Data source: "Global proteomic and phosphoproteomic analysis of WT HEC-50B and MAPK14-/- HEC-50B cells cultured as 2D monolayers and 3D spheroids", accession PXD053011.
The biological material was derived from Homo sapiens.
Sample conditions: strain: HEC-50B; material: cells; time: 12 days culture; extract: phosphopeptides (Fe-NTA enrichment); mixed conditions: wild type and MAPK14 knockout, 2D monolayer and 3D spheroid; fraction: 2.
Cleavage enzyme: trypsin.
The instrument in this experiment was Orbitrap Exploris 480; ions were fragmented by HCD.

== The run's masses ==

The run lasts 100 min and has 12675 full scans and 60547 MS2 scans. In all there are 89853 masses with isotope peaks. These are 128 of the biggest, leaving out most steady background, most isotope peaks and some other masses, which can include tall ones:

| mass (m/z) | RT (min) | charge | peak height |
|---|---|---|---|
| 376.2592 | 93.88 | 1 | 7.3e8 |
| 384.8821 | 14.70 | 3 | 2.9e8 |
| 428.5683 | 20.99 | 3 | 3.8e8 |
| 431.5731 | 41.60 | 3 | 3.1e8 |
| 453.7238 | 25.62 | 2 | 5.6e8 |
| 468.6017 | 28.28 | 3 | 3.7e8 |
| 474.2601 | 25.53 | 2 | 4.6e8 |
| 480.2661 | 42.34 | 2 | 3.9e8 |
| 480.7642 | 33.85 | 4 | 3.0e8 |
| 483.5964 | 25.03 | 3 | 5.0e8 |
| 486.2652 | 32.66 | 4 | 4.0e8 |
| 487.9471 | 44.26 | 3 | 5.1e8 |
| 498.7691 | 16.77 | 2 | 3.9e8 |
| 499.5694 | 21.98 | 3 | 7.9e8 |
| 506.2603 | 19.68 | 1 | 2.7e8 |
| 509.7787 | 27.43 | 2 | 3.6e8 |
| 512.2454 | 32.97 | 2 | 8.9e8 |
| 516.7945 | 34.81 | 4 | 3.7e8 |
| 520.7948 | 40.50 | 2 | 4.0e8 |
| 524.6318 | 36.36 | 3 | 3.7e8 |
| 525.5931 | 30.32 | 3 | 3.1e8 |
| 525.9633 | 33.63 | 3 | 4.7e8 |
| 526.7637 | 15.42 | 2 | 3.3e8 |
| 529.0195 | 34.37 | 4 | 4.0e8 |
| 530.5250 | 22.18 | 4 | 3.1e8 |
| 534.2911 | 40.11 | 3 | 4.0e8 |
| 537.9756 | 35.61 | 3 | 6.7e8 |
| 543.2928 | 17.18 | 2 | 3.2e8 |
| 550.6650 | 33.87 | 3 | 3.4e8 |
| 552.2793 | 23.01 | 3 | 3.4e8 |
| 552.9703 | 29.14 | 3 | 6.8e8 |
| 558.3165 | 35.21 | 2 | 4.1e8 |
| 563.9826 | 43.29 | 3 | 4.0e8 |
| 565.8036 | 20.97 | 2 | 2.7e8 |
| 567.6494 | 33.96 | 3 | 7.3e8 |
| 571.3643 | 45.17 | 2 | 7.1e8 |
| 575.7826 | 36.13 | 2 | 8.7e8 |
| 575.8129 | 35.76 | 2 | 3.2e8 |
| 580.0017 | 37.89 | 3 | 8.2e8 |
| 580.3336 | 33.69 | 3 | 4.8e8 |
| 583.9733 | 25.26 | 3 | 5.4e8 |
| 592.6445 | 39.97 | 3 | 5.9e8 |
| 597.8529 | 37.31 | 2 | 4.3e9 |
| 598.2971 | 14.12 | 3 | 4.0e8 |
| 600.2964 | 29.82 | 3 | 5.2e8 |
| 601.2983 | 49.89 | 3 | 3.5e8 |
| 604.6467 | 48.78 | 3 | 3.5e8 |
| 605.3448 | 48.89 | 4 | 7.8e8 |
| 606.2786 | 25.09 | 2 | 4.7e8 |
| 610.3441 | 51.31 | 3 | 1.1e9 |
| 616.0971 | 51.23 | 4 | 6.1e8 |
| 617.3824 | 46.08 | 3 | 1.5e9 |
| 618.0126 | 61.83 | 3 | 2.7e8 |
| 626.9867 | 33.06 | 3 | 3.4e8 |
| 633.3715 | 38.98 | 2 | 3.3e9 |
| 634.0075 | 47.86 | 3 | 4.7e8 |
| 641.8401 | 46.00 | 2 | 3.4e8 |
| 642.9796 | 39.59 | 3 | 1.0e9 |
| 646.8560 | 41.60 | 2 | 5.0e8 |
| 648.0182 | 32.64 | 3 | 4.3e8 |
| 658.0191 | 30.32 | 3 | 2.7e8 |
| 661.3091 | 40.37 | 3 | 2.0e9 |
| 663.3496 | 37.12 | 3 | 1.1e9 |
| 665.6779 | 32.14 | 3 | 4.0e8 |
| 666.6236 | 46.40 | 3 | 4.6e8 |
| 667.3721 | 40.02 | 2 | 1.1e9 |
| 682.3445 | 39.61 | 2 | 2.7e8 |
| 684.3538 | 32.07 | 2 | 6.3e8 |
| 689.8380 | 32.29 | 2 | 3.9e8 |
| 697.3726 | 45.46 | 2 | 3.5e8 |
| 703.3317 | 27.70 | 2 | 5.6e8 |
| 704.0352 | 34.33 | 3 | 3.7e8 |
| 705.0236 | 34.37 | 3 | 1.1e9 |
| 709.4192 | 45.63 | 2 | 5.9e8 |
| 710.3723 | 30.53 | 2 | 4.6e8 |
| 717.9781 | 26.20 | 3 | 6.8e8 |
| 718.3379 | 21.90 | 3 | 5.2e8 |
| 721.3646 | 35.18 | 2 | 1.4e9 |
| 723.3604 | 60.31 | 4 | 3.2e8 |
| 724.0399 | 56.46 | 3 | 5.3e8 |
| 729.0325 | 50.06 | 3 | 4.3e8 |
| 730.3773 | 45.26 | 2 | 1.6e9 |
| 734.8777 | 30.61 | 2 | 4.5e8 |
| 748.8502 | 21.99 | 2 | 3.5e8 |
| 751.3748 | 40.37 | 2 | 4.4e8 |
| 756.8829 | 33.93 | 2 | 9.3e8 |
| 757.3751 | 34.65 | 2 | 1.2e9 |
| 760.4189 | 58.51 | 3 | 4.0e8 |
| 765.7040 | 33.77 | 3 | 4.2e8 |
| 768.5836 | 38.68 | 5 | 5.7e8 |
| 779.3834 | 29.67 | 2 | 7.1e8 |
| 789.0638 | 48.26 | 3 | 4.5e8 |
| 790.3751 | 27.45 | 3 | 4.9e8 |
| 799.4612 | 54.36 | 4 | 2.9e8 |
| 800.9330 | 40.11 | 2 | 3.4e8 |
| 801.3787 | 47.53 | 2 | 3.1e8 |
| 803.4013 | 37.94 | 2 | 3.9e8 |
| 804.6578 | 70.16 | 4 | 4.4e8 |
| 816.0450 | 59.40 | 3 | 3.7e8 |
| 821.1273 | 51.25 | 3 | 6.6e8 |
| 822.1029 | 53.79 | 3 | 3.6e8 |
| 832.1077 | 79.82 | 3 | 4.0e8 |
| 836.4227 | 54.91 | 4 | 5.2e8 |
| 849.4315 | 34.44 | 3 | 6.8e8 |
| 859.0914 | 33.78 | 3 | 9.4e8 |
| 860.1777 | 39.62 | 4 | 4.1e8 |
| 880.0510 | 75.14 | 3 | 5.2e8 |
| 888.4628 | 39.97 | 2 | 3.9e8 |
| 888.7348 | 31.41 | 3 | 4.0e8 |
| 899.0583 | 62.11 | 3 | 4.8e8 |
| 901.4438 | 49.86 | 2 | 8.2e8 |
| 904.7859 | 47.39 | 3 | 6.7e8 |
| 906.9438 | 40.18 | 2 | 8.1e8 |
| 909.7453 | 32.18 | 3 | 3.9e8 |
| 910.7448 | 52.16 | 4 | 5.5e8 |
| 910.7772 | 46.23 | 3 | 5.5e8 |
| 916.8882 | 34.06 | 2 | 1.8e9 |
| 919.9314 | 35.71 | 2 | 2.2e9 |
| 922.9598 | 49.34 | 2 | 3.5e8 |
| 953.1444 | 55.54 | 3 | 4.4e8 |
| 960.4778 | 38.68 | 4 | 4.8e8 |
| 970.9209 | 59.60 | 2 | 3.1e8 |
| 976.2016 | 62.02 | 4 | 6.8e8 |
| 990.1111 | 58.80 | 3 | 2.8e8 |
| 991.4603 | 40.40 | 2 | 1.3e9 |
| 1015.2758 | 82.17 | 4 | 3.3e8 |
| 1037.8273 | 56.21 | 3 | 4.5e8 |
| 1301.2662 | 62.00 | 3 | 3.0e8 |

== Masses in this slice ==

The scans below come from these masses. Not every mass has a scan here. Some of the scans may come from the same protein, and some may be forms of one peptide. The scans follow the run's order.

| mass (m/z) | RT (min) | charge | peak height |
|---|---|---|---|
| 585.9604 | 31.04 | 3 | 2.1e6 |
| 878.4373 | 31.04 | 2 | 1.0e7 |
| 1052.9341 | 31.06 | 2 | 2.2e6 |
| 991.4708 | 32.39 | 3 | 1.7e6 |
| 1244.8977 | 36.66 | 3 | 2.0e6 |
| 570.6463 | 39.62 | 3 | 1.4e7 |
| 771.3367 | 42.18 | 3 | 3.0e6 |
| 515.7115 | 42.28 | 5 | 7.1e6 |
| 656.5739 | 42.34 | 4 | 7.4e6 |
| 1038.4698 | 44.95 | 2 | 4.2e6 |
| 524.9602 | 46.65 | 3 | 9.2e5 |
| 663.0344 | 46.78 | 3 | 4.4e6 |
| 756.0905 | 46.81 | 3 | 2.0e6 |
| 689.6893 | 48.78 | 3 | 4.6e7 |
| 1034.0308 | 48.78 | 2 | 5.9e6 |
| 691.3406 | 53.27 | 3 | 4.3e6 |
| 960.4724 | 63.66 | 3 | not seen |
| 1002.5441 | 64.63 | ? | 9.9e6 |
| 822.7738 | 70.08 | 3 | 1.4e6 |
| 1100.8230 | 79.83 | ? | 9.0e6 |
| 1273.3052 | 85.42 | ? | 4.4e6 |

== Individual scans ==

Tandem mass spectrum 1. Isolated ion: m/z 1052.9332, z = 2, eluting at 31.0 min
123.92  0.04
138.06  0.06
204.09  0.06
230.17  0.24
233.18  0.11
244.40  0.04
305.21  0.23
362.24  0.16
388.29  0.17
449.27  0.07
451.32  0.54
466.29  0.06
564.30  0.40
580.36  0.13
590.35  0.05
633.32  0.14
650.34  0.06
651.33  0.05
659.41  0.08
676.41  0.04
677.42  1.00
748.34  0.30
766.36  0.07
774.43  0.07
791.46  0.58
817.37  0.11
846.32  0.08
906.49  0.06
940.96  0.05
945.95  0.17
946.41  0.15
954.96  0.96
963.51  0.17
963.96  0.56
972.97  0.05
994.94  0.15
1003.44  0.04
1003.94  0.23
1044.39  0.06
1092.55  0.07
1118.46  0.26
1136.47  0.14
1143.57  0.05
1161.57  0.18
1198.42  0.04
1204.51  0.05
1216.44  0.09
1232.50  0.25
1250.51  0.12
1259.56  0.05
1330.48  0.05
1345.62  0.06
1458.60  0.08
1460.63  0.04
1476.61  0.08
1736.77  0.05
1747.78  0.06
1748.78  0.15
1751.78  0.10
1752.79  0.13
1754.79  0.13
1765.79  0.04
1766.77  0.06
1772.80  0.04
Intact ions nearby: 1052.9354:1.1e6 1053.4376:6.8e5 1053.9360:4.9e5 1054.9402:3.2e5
First choice: [TMTpro]-GSDS[Phospho]DS[Phospho]EGDNPEK[TMTpro] - firm
Peaks accounted for: y1 451.32 | y2 580.36 | y3 677.42 | y4 791.46 | y5 906.49 | y6 963.51 | y7 1092.55 | b1 362.24 | b2 449.27 | b3 564.30 | b5 846.32 | y3-H2O 659.41 | y4-NH3 774.43 | y8-H3PO4 1161.57 | b4-H3PO4 633.32 | b5-H3PO4 748.34 | b7-H3PO4 1044.39 | b9-H3PO4 1216.44 | b10-H3PO4 1330.48 | precursor-H3PO4++ 1003.94 | whole tag 305.21

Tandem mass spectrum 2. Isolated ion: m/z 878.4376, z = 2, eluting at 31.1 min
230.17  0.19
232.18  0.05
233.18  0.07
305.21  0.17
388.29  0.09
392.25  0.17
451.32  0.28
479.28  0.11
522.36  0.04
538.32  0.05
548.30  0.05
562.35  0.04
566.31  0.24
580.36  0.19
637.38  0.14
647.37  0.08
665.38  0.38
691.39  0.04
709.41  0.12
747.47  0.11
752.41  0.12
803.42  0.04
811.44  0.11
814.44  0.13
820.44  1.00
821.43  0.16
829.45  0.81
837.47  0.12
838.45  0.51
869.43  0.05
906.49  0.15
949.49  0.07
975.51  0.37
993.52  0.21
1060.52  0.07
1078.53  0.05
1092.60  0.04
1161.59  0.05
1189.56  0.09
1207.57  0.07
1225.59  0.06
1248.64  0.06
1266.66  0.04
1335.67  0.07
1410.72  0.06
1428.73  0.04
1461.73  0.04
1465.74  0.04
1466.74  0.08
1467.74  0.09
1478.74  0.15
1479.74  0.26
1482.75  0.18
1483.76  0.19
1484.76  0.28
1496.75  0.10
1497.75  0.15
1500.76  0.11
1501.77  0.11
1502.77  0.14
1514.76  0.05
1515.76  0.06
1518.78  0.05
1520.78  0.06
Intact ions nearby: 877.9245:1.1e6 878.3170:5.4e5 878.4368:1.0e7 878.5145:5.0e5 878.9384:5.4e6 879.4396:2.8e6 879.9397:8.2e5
First choice: [TMTpro]-SSSVSS[Phospho]QEEK[TMTpro] - firm
Peaks accounted for: y1 451.32 | y2 580.36 | y3 709.41 | y4 837.47 | b1 392.25 | b2 479.28 | b3 566.31 | b4 665.38 | b5 752.41 | y2-H2O 562.35 | y3-H2O 691.39 | y4-NH3 820.44 | y5-H3PO4 906.49 | y6-H3PO4 993.52 | y9-H3PO4 1266.66 | b3-H2O 548.30 | b4-H2O 647.37 | b6-H3PO4 821.43 | b7-H3PO4 949.49 | b8-H3PO4 1078.53 | b9-H3PO4 1207.57 | a3 538.32 | a4 637.38 | precursor-H3PO4++ 829.45 | precursor-H2O++ 869.43 | whole tag 305.21

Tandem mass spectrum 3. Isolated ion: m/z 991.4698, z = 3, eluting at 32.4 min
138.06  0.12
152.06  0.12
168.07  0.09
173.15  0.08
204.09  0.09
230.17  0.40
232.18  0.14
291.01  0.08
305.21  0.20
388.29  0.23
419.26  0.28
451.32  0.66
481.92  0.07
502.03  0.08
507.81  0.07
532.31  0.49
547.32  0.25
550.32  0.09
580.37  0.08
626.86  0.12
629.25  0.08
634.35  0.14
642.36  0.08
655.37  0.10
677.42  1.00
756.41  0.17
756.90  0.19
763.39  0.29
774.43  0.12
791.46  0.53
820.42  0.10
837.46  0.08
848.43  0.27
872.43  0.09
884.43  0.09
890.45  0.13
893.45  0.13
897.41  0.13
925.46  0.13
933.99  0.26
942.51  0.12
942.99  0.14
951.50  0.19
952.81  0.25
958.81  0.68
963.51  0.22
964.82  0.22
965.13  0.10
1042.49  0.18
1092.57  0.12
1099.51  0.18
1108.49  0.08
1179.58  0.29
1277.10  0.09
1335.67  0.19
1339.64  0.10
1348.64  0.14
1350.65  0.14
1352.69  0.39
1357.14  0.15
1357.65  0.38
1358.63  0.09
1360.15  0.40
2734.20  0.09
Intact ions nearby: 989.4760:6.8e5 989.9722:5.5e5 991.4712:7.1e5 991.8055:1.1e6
Against scan 1, this peptide measures about 867.54 Da heavier. The peaks in common include scan 1's y1, y2, y3, y4 and y6.
First choice: [TMTpro]-NQSEGK[TMTpro]GSDS[Phospho]DSEGDNPEK[TMTpro] - good; or [TMTpro]-NQSEGK[TMTpro]GS[Phospho]DSDSEGDNPEK[TMTpro] - speculative
Peaks accounted for (best match): y1 451.32 | y2 580.37 | y3 677.42 | y4 791.46 | y6 963.51 | y8 1179.58 | b1 419.26 | b2 547.32 | b3 634.35 | b4 763.39 | b5 820.42 | b6++ 626.86 | b7++ 655.37 | b9++ 756.41 | b11++ 897.41 | y4-NH3 774.43 | b11-H3PO4++ 848.43 | b15-H3PO4++ 1042.49 | b16-H3PO4++ 1099.51 | precursor-H3PO4+++ 958.81 | whole tag 305.21 | b9++ 13C 756.90

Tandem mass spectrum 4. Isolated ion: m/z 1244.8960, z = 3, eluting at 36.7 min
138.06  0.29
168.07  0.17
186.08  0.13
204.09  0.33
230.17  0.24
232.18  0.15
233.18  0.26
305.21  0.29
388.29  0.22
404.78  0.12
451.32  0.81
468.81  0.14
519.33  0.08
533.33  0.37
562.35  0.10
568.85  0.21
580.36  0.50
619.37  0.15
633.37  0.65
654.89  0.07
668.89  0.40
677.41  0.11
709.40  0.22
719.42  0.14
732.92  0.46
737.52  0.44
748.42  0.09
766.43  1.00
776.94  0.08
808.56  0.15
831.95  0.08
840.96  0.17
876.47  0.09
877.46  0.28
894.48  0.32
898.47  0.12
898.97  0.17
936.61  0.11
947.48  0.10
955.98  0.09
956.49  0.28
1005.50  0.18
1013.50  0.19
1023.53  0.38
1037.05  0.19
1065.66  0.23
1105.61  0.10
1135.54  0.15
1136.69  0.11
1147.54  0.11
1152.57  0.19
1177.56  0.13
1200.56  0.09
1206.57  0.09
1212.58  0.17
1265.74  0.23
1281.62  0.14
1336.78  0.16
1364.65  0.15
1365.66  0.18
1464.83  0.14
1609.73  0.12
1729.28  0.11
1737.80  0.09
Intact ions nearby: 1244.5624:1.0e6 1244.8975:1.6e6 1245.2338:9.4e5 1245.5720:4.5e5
First choice: [TMTpro]-K[TMTpro]AQEAEAQSEDDDEDT[Phospho]EEEQGEEK[TMTpro] with an M+1 precursor - firm
Peaks accounted for: y1 451.32 | y2 580.36 | y3 709.40 | y4 766.43 | y5 894.48 | y6 1023.53 | y7 1152.57 | y8 1281.62 | b1 737.52 | b2 808.56 | b2++ 404.78 | b3 936.61 | b3++ 468.81 | b4 1065.66 | b4++ 533.33 | b5 1136.69 | b5++ 568.85 | b6 1265.74 | b6++ 633.37 | b7 1336.78 | b7++ 668.89 | b8 1464.83 | b8++ 732.92 | b10++ 840.96 | b11++ 898.47 | b12++ 955.98 | b13++ 1013.50 | b15++ 1135.54 | y2-H2O 562.35 | y4-H2O 748.42 | y5-H2O 876.47 | y5-NH3 877.46 | y9-H3PO4 1364.65 | b10-H2O++ 831.95 | b12-NH3++ 947.48 | whole tag 305.21 | b11++ 13C 898.97 | b12++ 13C 956.49 | y9-H3PO4 13C 1365.66

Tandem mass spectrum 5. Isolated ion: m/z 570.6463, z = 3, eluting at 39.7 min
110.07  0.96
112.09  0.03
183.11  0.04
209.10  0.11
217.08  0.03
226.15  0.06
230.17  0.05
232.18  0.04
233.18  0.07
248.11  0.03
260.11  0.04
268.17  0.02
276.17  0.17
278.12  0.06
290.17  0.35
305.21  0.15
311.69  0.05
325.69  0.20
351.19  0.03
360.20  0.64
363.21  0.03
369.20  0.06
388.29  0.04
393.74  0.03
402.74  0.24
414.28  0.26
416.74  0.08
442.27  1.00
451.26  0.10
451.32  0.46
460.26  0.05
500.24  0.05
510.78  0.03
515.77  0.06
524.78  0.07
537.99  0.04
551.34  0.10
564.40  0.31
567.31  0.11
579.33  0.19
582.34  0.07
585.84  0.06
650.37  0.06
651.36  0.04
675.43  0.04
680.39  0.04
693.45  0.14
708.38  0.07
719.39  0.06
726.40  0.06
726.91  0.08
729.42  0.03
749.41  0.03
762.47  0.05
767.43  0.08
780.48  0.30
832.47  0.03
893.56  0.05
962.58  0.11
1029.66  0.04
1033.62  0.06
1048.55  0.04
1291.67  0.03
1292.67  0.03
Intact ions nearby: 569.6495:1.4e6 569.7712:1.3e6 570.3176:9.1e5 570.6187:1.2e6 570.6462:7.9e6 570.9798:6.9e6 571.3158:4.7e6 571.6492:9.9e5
First choice: [TMTpro]-HHAS[Phospho]ISELK[TMTpro] - firm
Peaks accounted for: y1 451.32 | y2 564.40 | y3 693.45 | y4 780.48 | y5 893.56 | b1 442.27 | b2 579.33 | b2++ 290.17 | b3 650.37 | b3++ 325.69 | y3-H2O 675.43 | y4-H2O 762.47 | y6-H3PO4 962.58 | y7-H3PO4 1033.62 | y8-H3PO4++ 585.84 | b4-H3PO4 719.39 | b4-H3PO4++ 360.20 | b5-H3PO4 832.47 | b5-H3PO4++ 416.74 | b6-H3PO4++ 460.26 | b6-H2O++ 500.24 | b7-H3PO4 1048.55 | b7-H3PO4++ 524.78 | a1 414.28 | a2 551.34 | precursor-H3PO4+++ 537.99 | internal-HA 209.10 | internal-SE 217.08 | immonium H 110.07 | whole tag 305.21

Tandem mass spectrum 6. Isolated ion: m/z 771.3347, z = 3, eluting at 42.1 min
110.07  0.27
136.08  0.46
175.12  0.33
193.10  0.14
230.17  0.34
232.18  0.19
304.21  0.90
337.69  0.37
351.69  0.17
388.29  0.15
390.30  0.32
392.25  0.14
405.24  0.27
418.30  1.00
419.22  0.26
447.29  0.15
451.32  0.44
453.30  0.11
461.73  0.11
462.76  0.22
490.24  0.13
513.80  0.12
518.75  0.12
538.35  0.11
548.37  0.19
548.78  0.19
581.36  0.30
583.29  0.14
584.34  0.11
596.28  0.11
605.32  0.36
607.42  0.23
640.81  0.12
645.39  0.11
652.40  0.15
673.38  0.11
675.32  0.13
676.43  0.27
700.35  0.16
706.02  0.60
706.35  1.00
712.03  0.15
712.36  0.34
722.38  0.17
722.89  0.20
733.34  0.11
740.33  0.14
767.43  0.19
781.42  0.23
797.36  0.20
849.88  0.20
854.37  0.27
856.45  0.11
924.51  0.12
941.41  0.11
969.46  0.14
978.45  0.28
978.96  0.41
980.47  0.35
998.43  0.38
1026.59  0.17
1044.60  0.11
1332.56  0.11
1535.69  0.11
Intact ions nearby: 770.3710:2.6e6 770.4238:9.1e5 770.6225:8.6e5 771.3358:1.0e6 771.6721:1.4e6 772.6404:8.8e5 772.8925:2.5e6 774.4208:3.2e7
First choice: [TMTpro]-LYADS[Phospho]DS[Phospho]GDDSDK[TMTpro]R - firm
Peaks accounted for: y1 175.12 | y2 607.42 | y2++ 304.21 | y4++ 405.24 | y5 924.51 | y5++ 462.76 | y7++ 548.78 | b1 418.30 | b2 581.36 | b3 652.40 | b4 767.43 | y8-H3PO4++ 583.29 | y9-H3PO4++ 640.81 | a1 390.30 | immonium Y 136.08

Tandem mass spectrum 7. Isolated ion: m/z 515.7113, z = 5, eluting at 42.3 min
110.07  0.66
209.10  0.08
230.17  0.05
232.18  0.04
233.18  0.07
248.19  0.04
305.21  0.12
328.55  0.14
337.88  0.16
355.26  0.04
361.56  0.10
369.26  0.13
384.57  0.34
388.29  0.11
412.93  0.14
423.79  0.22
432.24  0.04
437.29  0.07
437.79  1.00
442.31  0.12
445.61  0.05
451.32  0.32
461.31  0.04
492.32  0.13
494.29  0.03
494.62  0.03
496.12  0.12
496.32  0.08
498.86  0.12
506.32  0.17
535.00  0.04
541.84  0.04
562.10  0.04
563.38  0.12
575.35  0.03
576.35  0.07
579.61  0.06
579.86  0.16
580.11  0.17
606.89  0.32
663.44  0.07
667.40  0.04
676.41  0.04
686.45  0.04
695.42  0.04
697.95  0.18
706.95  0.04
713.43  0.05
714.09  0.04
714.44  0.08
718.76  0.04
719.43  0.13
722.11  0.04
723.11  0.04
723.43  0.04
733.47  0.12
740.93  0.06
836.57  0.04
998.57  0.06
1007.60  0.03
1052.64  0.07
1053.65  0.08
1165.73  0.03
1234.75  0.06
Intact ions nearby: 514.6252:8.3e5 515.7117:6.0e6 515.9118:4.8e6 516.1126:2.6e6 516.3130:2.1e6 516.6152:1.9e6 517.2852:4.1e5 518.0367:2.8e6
First choice: [TMTpro]-K[TMTpro]HHAS[Phospho]ISELK[TMTpro]K[TMTpro] - firm
Peaks accounted for: y1 451.32 | y2++ 442.31 | y3++ 498.86 | y4++ 563.38 | y5++ 606.89 | y6++ 663.44 | b1++ 369.26 | b2++ 437.79 | b3++ 506.32 | b3+++ 337.88 | b4++ 541.84 | b4+++ 361.56 | y7-H3PO4++ 697.95 | y8-H3PO4++ 733.47 | b5-H3PO4++ 576.35 | b7-H3PO4++ 676.41 | b8-H3PO4++ 740.93 | precursor-H3PO4^5 496.12 | internal-HA 209.10 | immonium H 110.07 | whole tag 305.21 | precursor-H3PO4^5 13C 496.32

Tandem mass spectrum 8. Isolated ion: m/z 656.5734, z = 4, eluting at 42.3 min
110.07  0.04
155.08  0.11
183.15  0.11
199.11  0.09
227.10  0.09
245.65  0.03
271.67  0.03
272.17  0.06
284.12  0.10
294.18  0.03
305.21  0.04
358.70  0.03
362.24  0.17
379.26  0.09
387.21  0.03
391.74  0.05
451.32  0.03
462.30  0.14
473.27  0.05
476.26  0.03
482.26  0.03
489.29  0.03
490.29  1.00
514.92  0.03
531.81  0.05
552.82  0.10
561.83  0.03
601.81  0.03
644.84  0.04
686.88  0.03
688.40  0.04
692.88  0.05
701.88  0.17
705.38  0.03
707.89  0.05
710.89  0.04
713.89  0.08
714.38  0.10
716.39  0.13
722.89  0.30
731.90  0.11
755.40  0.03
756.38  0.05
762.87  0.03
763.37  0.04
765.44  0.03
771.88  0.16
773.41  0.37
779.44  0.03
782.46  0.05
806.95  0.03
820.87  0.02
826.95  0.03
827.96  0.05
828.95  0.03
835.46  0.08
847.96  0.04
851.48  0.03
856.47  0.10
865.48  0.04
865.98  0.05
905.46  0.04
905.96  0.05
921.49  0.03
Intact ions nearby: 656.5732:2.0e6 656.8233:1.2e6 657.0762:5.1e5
First choice: [TMTpro]-GQPEGPLPSSS[Phospho]PRS[Phospho]PSGLRPR - fair; or [TMTpro]-GQPEGPLPS[Phospho]SSPRS[Phospho]PSGLRPR - speculative; or [TMTpro]-GQPEGPLPSS[Phospho]SPRS[Phospho]PSGLRPR - speculative
Peaks accounted for (best match): y2 272.17 | y7 782.46 | y7++ 391.74 | y10++ 601.81 | y14++ 820.87 | b1 362.24 | b2 490.29 | b4 716.39 | b5 773.41 | y7-NH3 765.44 | y8-H3PO4 851.48 | y10-H3PO4++ 552.82 | y14-H3PO4++ 771.88 | y17-H3PO4++ 905.46 | b2-NH3 473.27 | b5-H2O 755.40 | b5-NH3 756.38 | a2 462.30 | a4 688.40 | internal-GP 155.08 | internal-PE-CO 199.11 | internal-PE 227.10 | internal-PEG 284.12 | internal-PLPSS 482.26 | whole tag 305.21 | y17-H3PO4++ 13C 905.96

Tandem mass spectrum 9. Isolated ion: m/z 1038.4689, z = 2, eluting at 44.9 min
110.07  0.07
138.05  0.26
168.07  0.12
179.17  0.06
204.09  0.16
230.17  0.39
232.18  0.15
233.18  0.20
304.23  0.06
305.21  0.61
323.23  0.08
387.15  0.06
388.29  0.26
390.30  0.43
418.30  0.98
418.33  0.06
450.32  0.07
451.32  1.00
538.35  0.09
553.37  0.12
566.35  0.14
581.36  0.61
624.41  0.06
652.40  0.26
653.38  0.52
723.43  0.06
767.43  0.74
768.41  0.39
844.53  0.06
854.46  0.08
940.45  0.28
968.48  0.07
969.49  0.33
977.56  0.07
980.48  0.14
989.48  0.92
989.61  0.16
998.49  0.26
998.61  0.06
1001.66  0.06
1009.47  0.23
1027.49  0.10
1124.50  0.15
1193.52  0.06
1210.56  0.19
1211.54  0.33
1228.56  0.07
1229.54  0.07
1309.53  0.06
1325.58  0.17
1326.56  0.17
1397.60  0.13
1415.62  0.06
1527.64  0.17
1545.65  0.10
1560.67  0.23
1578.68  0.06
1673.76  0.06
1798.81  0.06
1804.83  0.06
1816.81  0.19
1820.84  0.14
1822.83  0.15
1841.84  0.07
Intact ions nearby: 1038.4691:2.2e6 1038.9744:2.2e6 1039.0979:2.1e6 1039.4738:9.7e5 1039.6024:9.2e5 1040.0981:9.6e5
Compared with scan 6, this peptide measures about 236.06 Da lighter. The peaks in common include scan 6's b1, b2, b3 and b4.
First choice: [TMTpro]-LYADSDS[Phospho]GDDSDK[TMTpro] - firm
Peaks accounted for: y1 451.32 | y2 566.35 | y3 653.38 | y4 768.41 | y6 940.45 | b1 418.30 | b2 581.36 | b3 652.40 | b4 767.43 | b5 854.46 | b6 969.49 | y7-H3PO4 1009.47 | y8-H3PO4 1124.50 | y9-H3PO4 1211.54 | y10-H3PO4 1326.56 | y11-H3PO4 1397.60 | y12-H3PO4 1560.67 | b9-H3PO4 1210.56 | b10-H3PO4 1325.58 | b12-H3PO4 1527.64 | a1 390.30 | a2 553.37 | a3 624.41 | precursor-H3PO4++ 989.48 | whole tag 305.21

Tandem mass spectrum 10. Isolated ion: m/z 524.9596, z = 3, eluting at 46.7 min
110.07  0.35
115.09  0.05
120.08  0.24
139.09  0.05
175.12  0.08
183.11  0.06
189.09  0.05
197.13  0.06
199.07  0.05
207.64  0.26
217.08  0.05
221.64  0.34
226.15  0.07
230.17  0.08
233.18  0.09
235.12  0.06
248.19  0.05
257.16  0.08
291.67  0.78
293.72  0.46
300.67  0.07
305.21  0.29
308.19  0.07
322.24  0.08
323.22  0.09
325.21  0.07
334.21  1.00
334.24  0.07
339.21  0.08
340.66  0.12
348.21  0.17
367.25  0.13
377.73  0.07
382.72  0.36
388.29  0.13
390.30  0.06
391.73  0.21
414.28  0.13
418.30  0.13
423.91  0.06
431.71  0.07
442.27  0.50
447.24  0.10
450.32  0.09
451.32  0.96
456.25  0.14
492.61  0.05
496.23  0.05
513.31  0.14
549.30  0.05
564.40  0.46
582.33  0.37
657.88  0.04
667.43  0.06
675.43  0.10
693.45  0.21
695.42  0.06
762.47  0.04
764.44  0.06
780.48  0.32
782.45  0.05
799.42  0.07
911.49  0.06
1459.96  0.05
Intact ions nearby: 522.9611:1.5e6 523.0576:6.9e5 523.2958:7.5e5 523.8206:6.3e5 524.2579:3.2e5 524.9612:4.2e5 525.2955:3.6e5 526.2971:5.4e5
Against scan 5, this peptide measures about 137.06 Da lighter. Shared peaks include scan 5's b1, y1, y2, y3 and y4. Shifted by that mass, divided by the ion's charge: that scan's b2++ to 221.64 (b1++ here), b3 to 513.31 (b2 here), b3++ to 257.16 (b2++ here).
First choice: [TMTpro]-HAS[Phospho]ISELK[TMTpro] - firm
Peaks accounted for: y1 451.32 | y2 564.40 | y3 693.45 | y4 780.48 | b1 442.27 | b1++ 221.64 | b2 513.31 | b2++ 257.16 | b3++ 340.66 | y3-H2O 675.43 | y4-H2O 762.47 | b3-H3PO4 582.33 | b3-H3PO4++ 291.67 | b4-H3PO4 695.42 | b4-H3PO4++ 348.21 | b5-H3PO4 782.45 | b5-H3PO4++ 391.73 | b5-H2O++ 431.71 | b6-H3PO4 911.49 | b6-H3PO4++ 456.25 | b6-H2O++ 496.23 | a1 414.28 | internal-SE-CO 189.09 | internal-SE-H2O 199.07 | internal-SE 217.08 | immonium H 110.07 | whole tag 305.21

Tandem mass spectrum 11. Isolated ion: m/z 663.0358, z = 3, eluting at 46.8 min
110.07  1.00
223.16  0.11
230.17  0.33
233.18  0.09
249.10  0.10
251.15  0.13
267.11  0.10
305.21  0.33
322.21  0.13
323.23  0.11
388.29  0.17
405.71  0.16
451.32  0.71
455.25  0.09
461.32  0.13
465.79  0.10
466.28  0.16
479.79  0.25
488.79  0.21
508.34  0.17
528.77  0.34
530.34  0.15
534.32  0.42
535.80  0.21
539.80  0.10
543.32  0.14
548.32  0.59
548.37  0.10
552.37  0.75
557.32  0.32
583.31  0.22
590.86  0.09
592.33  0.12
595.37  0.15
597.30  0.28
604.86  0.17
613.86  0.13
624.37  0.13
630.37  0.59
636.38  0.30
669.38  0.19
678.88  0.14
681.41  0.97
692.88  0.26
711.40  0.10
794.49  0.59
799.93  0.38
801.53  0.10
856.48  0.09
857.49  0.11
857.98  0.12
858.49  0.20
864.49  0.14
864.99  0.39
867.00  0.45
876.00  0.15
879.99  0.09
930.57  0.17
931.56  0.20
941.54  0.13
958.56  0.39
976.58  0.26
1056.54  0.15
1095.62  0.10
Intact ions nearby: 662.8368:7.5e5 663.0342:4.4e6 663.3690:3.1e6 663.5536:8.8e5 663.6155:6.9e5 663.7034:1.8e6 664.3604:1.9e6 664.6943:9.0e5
First choice: [TMTpro]-RS[Phospho]LSVEHLETK[TMTpro] - good
Peaks accounted for: y1 451.32 | y2 552.37 | y3 681.41 | y4 794.49 | y5 931.56 | y5++ 466.28 | b1 461.32 | b6 1056.54 | b6++ 528.77 | b7++ 597.30 | b2-H3PO4 530.34 | b3-H3PO4++ 322.21 | b4-H2O++ 405.71 | b5-H2O++ 455.25 | b6-H3PO4 958.56 | b6-H3PO4++ 479.79 | b7-H3PO4 1095.62 | b7-H3PO4++ 548.32 | b8-H3PO4++ 604.86 | b9-H3PO4++ 669.38 | precursor-H3PO4+++ 630.37 | internal-HL-CO 223.16 | internal-EH-H2O 249.10 | internal-HL 251.15 | internal-EH 267.11 | immonium H 110.07 | whole tag 305.21

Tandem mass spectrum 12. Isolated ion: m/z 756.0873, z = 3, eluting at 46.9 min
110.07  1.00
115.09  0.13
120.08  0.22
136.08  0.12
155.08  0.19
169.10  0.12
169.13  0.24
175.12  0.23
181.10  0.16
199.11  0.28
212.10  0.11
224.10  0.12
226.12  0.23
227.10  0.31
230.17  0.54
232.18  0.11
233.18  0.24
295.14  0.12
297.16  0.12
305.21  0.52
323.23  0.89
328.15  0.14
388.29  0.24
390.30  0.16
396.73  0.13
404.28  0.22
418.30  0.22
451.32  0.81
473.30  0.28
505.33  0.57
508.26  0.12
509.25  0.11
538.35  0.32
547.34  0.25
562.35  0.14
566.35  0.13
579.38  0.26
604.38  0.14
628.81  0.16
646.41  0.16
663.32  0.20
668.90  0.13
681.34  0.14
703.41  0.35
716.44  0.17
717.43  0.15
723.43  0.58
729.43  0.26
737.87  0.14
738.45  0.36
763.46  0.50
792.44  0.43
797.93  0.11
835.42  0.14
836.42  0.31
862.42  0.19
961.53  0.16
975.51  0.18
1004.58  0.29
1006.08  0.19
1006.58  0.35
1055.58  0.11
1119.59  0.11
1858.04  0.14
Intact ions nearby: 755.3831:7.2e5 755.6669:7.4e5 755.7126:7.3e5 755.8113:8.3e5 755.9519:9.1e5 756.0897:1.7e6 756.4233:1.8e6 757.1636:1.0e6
First choice: [TMTpro]-IEVK[TMTpro]EES[Phospho]PQSK[TMTpro] - firm
Peaks accounted for: y1 451.32 | y2 538.35 | y4 763.46 | b1 418.30 | b2 547.34 | b3 646.41 | b5++ 604.38 | b6++ 668.90 | y6-H3PO4 961.53 | b7-H3PO4++ 703.41 | a1 390.30 | precursor-H3PO4+++ 723.43 | whole tag 305.21

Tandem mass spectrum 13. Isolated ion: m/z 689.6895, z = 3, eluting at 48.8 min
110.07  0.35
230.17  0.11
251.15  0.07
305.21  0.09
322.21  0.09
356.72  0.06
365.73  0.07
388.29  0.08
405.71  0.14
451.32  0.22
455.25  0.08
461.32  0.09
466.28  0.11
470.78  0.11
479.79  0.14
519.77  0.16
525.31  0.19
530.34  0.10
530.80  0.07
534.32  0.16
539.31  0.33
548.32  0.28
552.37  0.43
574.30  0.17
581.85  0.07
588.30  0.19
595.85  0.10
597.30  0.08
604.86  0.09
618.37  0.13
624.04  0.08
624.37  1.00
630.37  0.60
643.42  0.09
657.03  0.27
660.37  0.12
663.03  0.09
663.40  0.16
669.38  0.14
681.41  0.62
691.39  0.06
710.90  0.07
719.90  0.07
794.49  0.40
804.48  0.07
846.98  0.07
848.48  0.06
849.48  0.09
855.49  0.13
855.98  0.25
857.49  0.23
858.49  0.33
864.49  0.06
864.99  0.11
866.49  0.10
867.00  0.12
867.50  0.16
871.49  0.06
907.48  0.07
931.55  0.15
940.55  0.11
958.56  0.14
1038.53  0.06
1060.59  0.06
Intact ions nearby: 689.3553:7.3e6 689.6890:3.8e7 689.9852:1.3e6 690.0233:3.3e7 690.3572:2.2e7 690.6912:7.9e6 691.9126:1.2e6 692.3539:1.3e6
Relative to scan 11, the neutral mass is about 79.96 Da heavier. Recurring here: that scan's b1, y1, y2, y3, y4, y5 and y5++.
First choice: [TMTpro]-RS[Phospho]LS[Phospho]VEHLETK[TMTpro] - firm
Peaks accounted for: y1 451.32 | y2 552.37 | y3 681.41 | y4 794.49 | y5 931.55 | y5++ 466.28 | y6 1060.59 | y6++ 530.80 | b1 461.32 | y3-H2O 663.40 | b2-H3PO4 530.34 | b3-H3PO4 643.42 | b3-H3PO4++ 322.21 | b4-H3PO4++ 405.71 | b5-H3PO4++ 455.25 | b6-H3PO4 1038.53 | b6-H3PO4++ 519.77 | b7-H3PO4++ 588.30 | precursor-H3PO4+++ 657.03 | immonium H 110.07 | whole tag 305.21

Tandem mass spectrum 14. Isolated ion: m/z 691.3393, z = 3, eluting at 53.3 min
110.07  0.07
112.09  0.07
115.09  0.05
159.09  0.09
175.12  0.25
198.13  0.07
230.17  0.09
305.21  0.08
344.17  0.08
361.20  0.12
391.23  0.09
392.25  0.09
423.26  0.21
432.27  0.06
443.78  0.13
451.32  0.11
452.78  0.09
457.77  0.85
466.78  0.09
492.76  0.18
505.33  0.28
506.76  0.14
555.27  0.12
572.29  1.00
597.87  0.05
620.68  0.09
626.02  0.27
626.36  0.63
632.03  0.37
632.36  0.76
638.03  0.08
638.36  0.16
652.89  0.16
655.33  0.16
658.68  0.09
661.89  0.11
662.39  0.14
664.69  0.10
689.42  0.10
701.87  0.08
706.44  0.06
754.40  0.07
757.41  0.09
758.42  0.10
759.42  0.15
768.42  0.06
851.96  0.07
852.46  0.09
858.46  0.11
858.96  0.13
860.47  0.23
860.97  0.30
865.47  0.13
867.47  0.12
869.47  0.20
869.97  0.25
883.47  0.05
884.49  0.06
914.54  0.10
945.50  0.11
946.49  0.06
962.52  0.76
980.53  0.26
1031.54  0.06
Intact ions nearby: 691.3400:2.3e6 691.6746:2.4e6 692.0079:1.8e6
First choice: [TMTpro]-SLPSRS[Phospho]PPIT[Phospho]PNWR - firm
Peaks accounted for: y1 175.12 | y2 361.20 | y4 572.29 | b1 392.25 | b2 505.33 | b4 689.42 | b5++ 423.26 | b6++ 506.76 | y2-NH3 344.17 | y4-NH3 555.27 | y5-H3PO4 655.33 | y6-H3PO4 768.42 | y7-H3PO4 865.47 | y8-H3PO4 962.52 | b6-H3PO4 914.54 | b6-H3PO4++ 457.77 | b10-H3PO4++ 701.87 | precursor-H3PO4+++ 658.68 | immonium R-NH3 112.09 | immonium W 159.09 | whole tag 305.21

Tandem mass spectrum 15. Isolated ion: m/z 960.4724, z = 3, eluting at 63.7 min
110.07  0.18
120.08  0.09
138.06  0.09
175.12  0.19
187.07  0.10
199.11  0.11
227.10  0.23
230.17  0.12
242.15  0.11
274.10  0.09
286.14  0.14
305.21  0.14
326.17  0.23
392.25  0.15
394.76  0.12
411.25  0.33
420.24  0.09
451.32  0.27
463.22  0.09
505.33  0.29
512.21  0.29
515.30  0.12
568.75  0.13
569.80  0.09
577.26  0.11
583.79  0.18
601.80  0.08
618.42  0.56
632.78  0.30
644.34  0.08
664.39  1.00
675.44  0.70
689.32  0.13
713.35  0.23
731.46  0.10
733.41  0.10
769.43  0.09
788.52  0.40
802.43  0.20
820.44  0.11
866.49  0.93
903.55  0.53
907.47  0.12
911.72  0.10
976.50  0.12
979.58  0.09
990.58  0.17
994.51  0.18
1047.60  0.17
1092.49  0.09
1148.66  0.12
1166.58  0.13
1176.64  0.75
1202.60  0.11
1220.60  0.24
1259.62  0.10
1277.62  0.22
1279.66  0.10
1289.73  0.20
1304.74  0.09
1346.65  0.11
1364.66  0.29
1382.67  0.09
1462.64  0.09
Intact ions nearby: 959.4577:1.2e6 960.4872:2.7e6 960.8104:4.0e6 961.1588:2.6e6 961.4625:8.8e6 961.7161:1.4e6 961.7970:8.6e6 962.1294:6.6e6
First choice: [TMTpro]-SLLGLDSGELQSGPESSSS[Phospho]PGVHVR - good
Peaks accounted for: y1 175.12 | y3 411.25 | y6 664.39 | y10 1092.49 | y14 1462.64 | b1 392.25 | b2 505.33 | b3 618.42 | b4 675.44 | b5 788.52 | b6 903.55 | b7 990.58 | b8 1047.60 | b9 1176.64 | b10 1289.73 | y7-H3PO4 733.41 | y8-H3PO4 820.44 | y9-H3PO4 907.47 | y10-H3PO4 994.51 | y12-H3PO4 1220.60 | y13-H3PO4 1277.62 | y14-H3PO4 1364.66 | a9 1148.66 | internal-GE 187.07 | internal-PE-CO 199.11 | internal-PE 227.10 | internal-LQ 242.15 | internal-SGE 274.10 | internal-GLD 286.14 | immonium H 110.07 | whole tag 305.21

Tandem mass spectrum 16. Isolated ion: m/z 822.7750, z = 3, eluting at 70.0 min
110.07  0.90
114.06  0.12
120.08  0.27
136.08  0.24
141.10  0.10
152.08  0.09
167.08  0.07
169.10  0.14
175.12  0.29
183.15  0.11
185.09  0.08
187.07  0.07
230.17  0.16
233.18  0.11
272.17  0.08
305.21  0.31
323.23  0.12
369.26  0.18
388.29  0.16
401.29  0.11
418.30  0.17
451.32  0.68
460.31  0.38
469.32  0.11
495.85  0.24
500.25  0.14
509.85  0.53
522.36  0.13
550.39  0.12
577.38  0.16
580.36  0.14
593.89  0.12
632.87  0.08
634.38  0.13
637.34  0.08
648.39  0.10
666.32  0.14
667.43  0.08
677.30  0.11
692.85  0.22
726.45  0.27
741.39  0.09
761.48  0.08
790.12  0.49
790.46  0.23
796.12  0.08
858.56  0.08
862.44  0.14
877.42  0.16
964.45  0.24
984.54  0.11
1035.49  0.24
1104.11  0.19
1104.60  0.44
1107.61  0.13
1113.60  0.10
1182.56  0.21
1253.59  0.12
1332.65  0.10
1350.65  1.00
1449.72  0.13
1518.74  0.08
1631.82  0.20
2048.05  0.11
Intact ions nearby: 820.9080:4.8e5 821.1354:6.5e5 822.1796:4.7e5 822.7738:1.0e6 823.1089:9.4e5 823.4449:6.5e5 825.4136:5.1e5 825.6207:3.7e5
First choice: [TMTpro]-K[TMTpro]LS[Phospho]VPAFASSLTSC[Carbamidomethyl]GPR - firm
Peaks accounted for: y1 175.12 | y2 272.17 | y6 677.30 | y8 877.42 | y9 964.45 | y10 1035.49 | y11 1182.56 | y12 1253.59 | y13 1350.65 | y14 1449.72 | b1++ 369.26 | y13-H2O 1332.65 | y15-H3PO4 1518.74 | y16-H3PO4 1631.82 | b3-H3PO4++ 460.31 | b4-H3PO4++ 509.85 | b6-H3PO4++ 593.89 | b6-NH3++ 634.38 | b7-H3PO4++ 667.43 | precursor-H3PO4+++ 790.12 | internal-PA-CO 141.10 | internal-PA 169.10 | immonium F 120.08 | whole tag 305.21

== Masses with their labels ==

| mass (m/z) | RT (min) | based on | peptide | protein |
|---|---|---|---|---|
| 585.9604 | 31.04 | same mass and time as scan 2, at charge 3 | [TMTpro]-SSSVSS[Phospho]QEEK[TMTpro] | TSC2 |
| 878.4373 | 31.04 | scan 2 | [TMTpro]-SSSVSS[Phospho]QEEK[TMTpro] | TSC2 |
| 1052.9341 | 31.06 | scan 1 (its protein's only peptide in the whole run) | [TMTpro]-GSDS[Phospho]DS[Phospho]EGDNPEK[TMTpro] | VPS4A (rests on one peptide) |
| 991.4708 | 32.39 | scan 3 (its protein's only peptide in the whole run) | [TMTpro]-NQSEGK[TMTpro]GSDS[Phospho]DSEGDNPEK[TMTpro] (site uncertain) | VPS4A (rests on one peptide) |
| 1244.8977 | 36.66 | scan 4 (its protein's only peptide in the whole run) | [TMTpro]-K[TMTpro]AQEAEAQSEDDDEDT[Phospho]EEEQGEEK[TMTpro] with an M+1 precursor | NOM1 (rests on one peptide) |
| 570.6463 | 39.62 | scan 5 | [TMTpro]-HHAS[Phospho]ISELK[TMTpro] | EPB41 |
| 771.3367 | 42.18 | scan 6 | [TMTpro]-LYADS[Phospho]DS[Phospho]GDDSDK[TMTpro]R | KIF1C |
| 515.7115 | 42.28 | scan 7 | [TMTpro]-K[TMTpro]HHAS[Phospho]ISELK[TMTpro]K[TMTpro] | EPB41 |
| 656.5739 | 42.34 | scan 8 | [TMTpro]-GQPEGPLPSSS[Phospho]PRS[Phospho]PSGLRPR (site uncertain) | TSC2 |
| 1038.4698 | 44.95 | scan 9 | [TMTpro]-LYADSDS[Phospho]GDDSDK[TMTpro] | KIF1C |
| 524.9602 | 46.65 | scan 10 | [TMTpro]-HAS[Phospho]ISELK[TMTpro] | EPB41 |
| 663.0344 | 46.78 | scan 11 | [TMTpro]-RS[Phospho]LSVEHLETK[TMTpro] | PTPN3 |
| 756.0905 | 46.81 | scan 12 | [TMTpro]-IEVK[TMTpro]EES[Phospho]PQSK[TMTpro] | EPB41 |
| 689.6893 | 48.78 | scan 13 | [TMTpro]-RS[Phospho]LS[Phospho]VEHLETK[TMTpro] | PTPN3 |
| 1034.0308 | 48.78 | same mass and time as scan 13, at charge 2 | [TMTpro]-RS[Phospho]LS[Phospho]VEHLETK[TMTpro] | PTPN3 |
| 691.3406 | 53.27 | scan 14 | [TMTpro]-SLPSRS[Phospho]PPIT[Phospho]PNWR | PTPN3 |
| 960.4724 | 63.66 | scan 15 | [TMTpro]-SLLGLDSGELQSGPESSSS[Phospho]PGVHVR | TSC2 |
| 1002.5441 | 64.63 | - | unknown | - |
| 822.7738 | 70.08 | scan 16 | [TMTpro]-K[TMTpro]LS[Phospho]VPAFASSLTSC[Carbamidomethyl]GPR | DNAJA3 |
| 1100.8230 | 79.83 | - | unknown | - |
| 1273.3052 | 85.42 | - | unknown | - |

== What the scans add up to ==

- Scans 1 and 3: 2 peptides of Vacuolar protein sorting-associated protein 4A (VPS4A, Q9UN37). These scans cover residues 88-106 of its 437 residues.
- Scans 2, 8 and 15: 3 peptides of Tuberin (TSC2, P49815). These scans cover residues 1079-1103, 1336-1345 and 1439-1459 of its 1807 residues.
- Scans 5, 7, 10 and 12: 4 peptides of Protein 4.1 (EPB41, P11171). These scans cover residues 182-192 and 680-690 of its 864 residues.
- Scans 6 and 9: 2 peptides of Kinesin-like protein KIF1C (KIF1C, O43896). These scans cover residues 670-683 of its 1103 residues.
- Scans 11, 13 and 14: 2 peptides of Tyrosine-protein phosphatase non-receptor type 3 (PTPN3, P26045). These scans cover residues 356-380 of its 913 residues.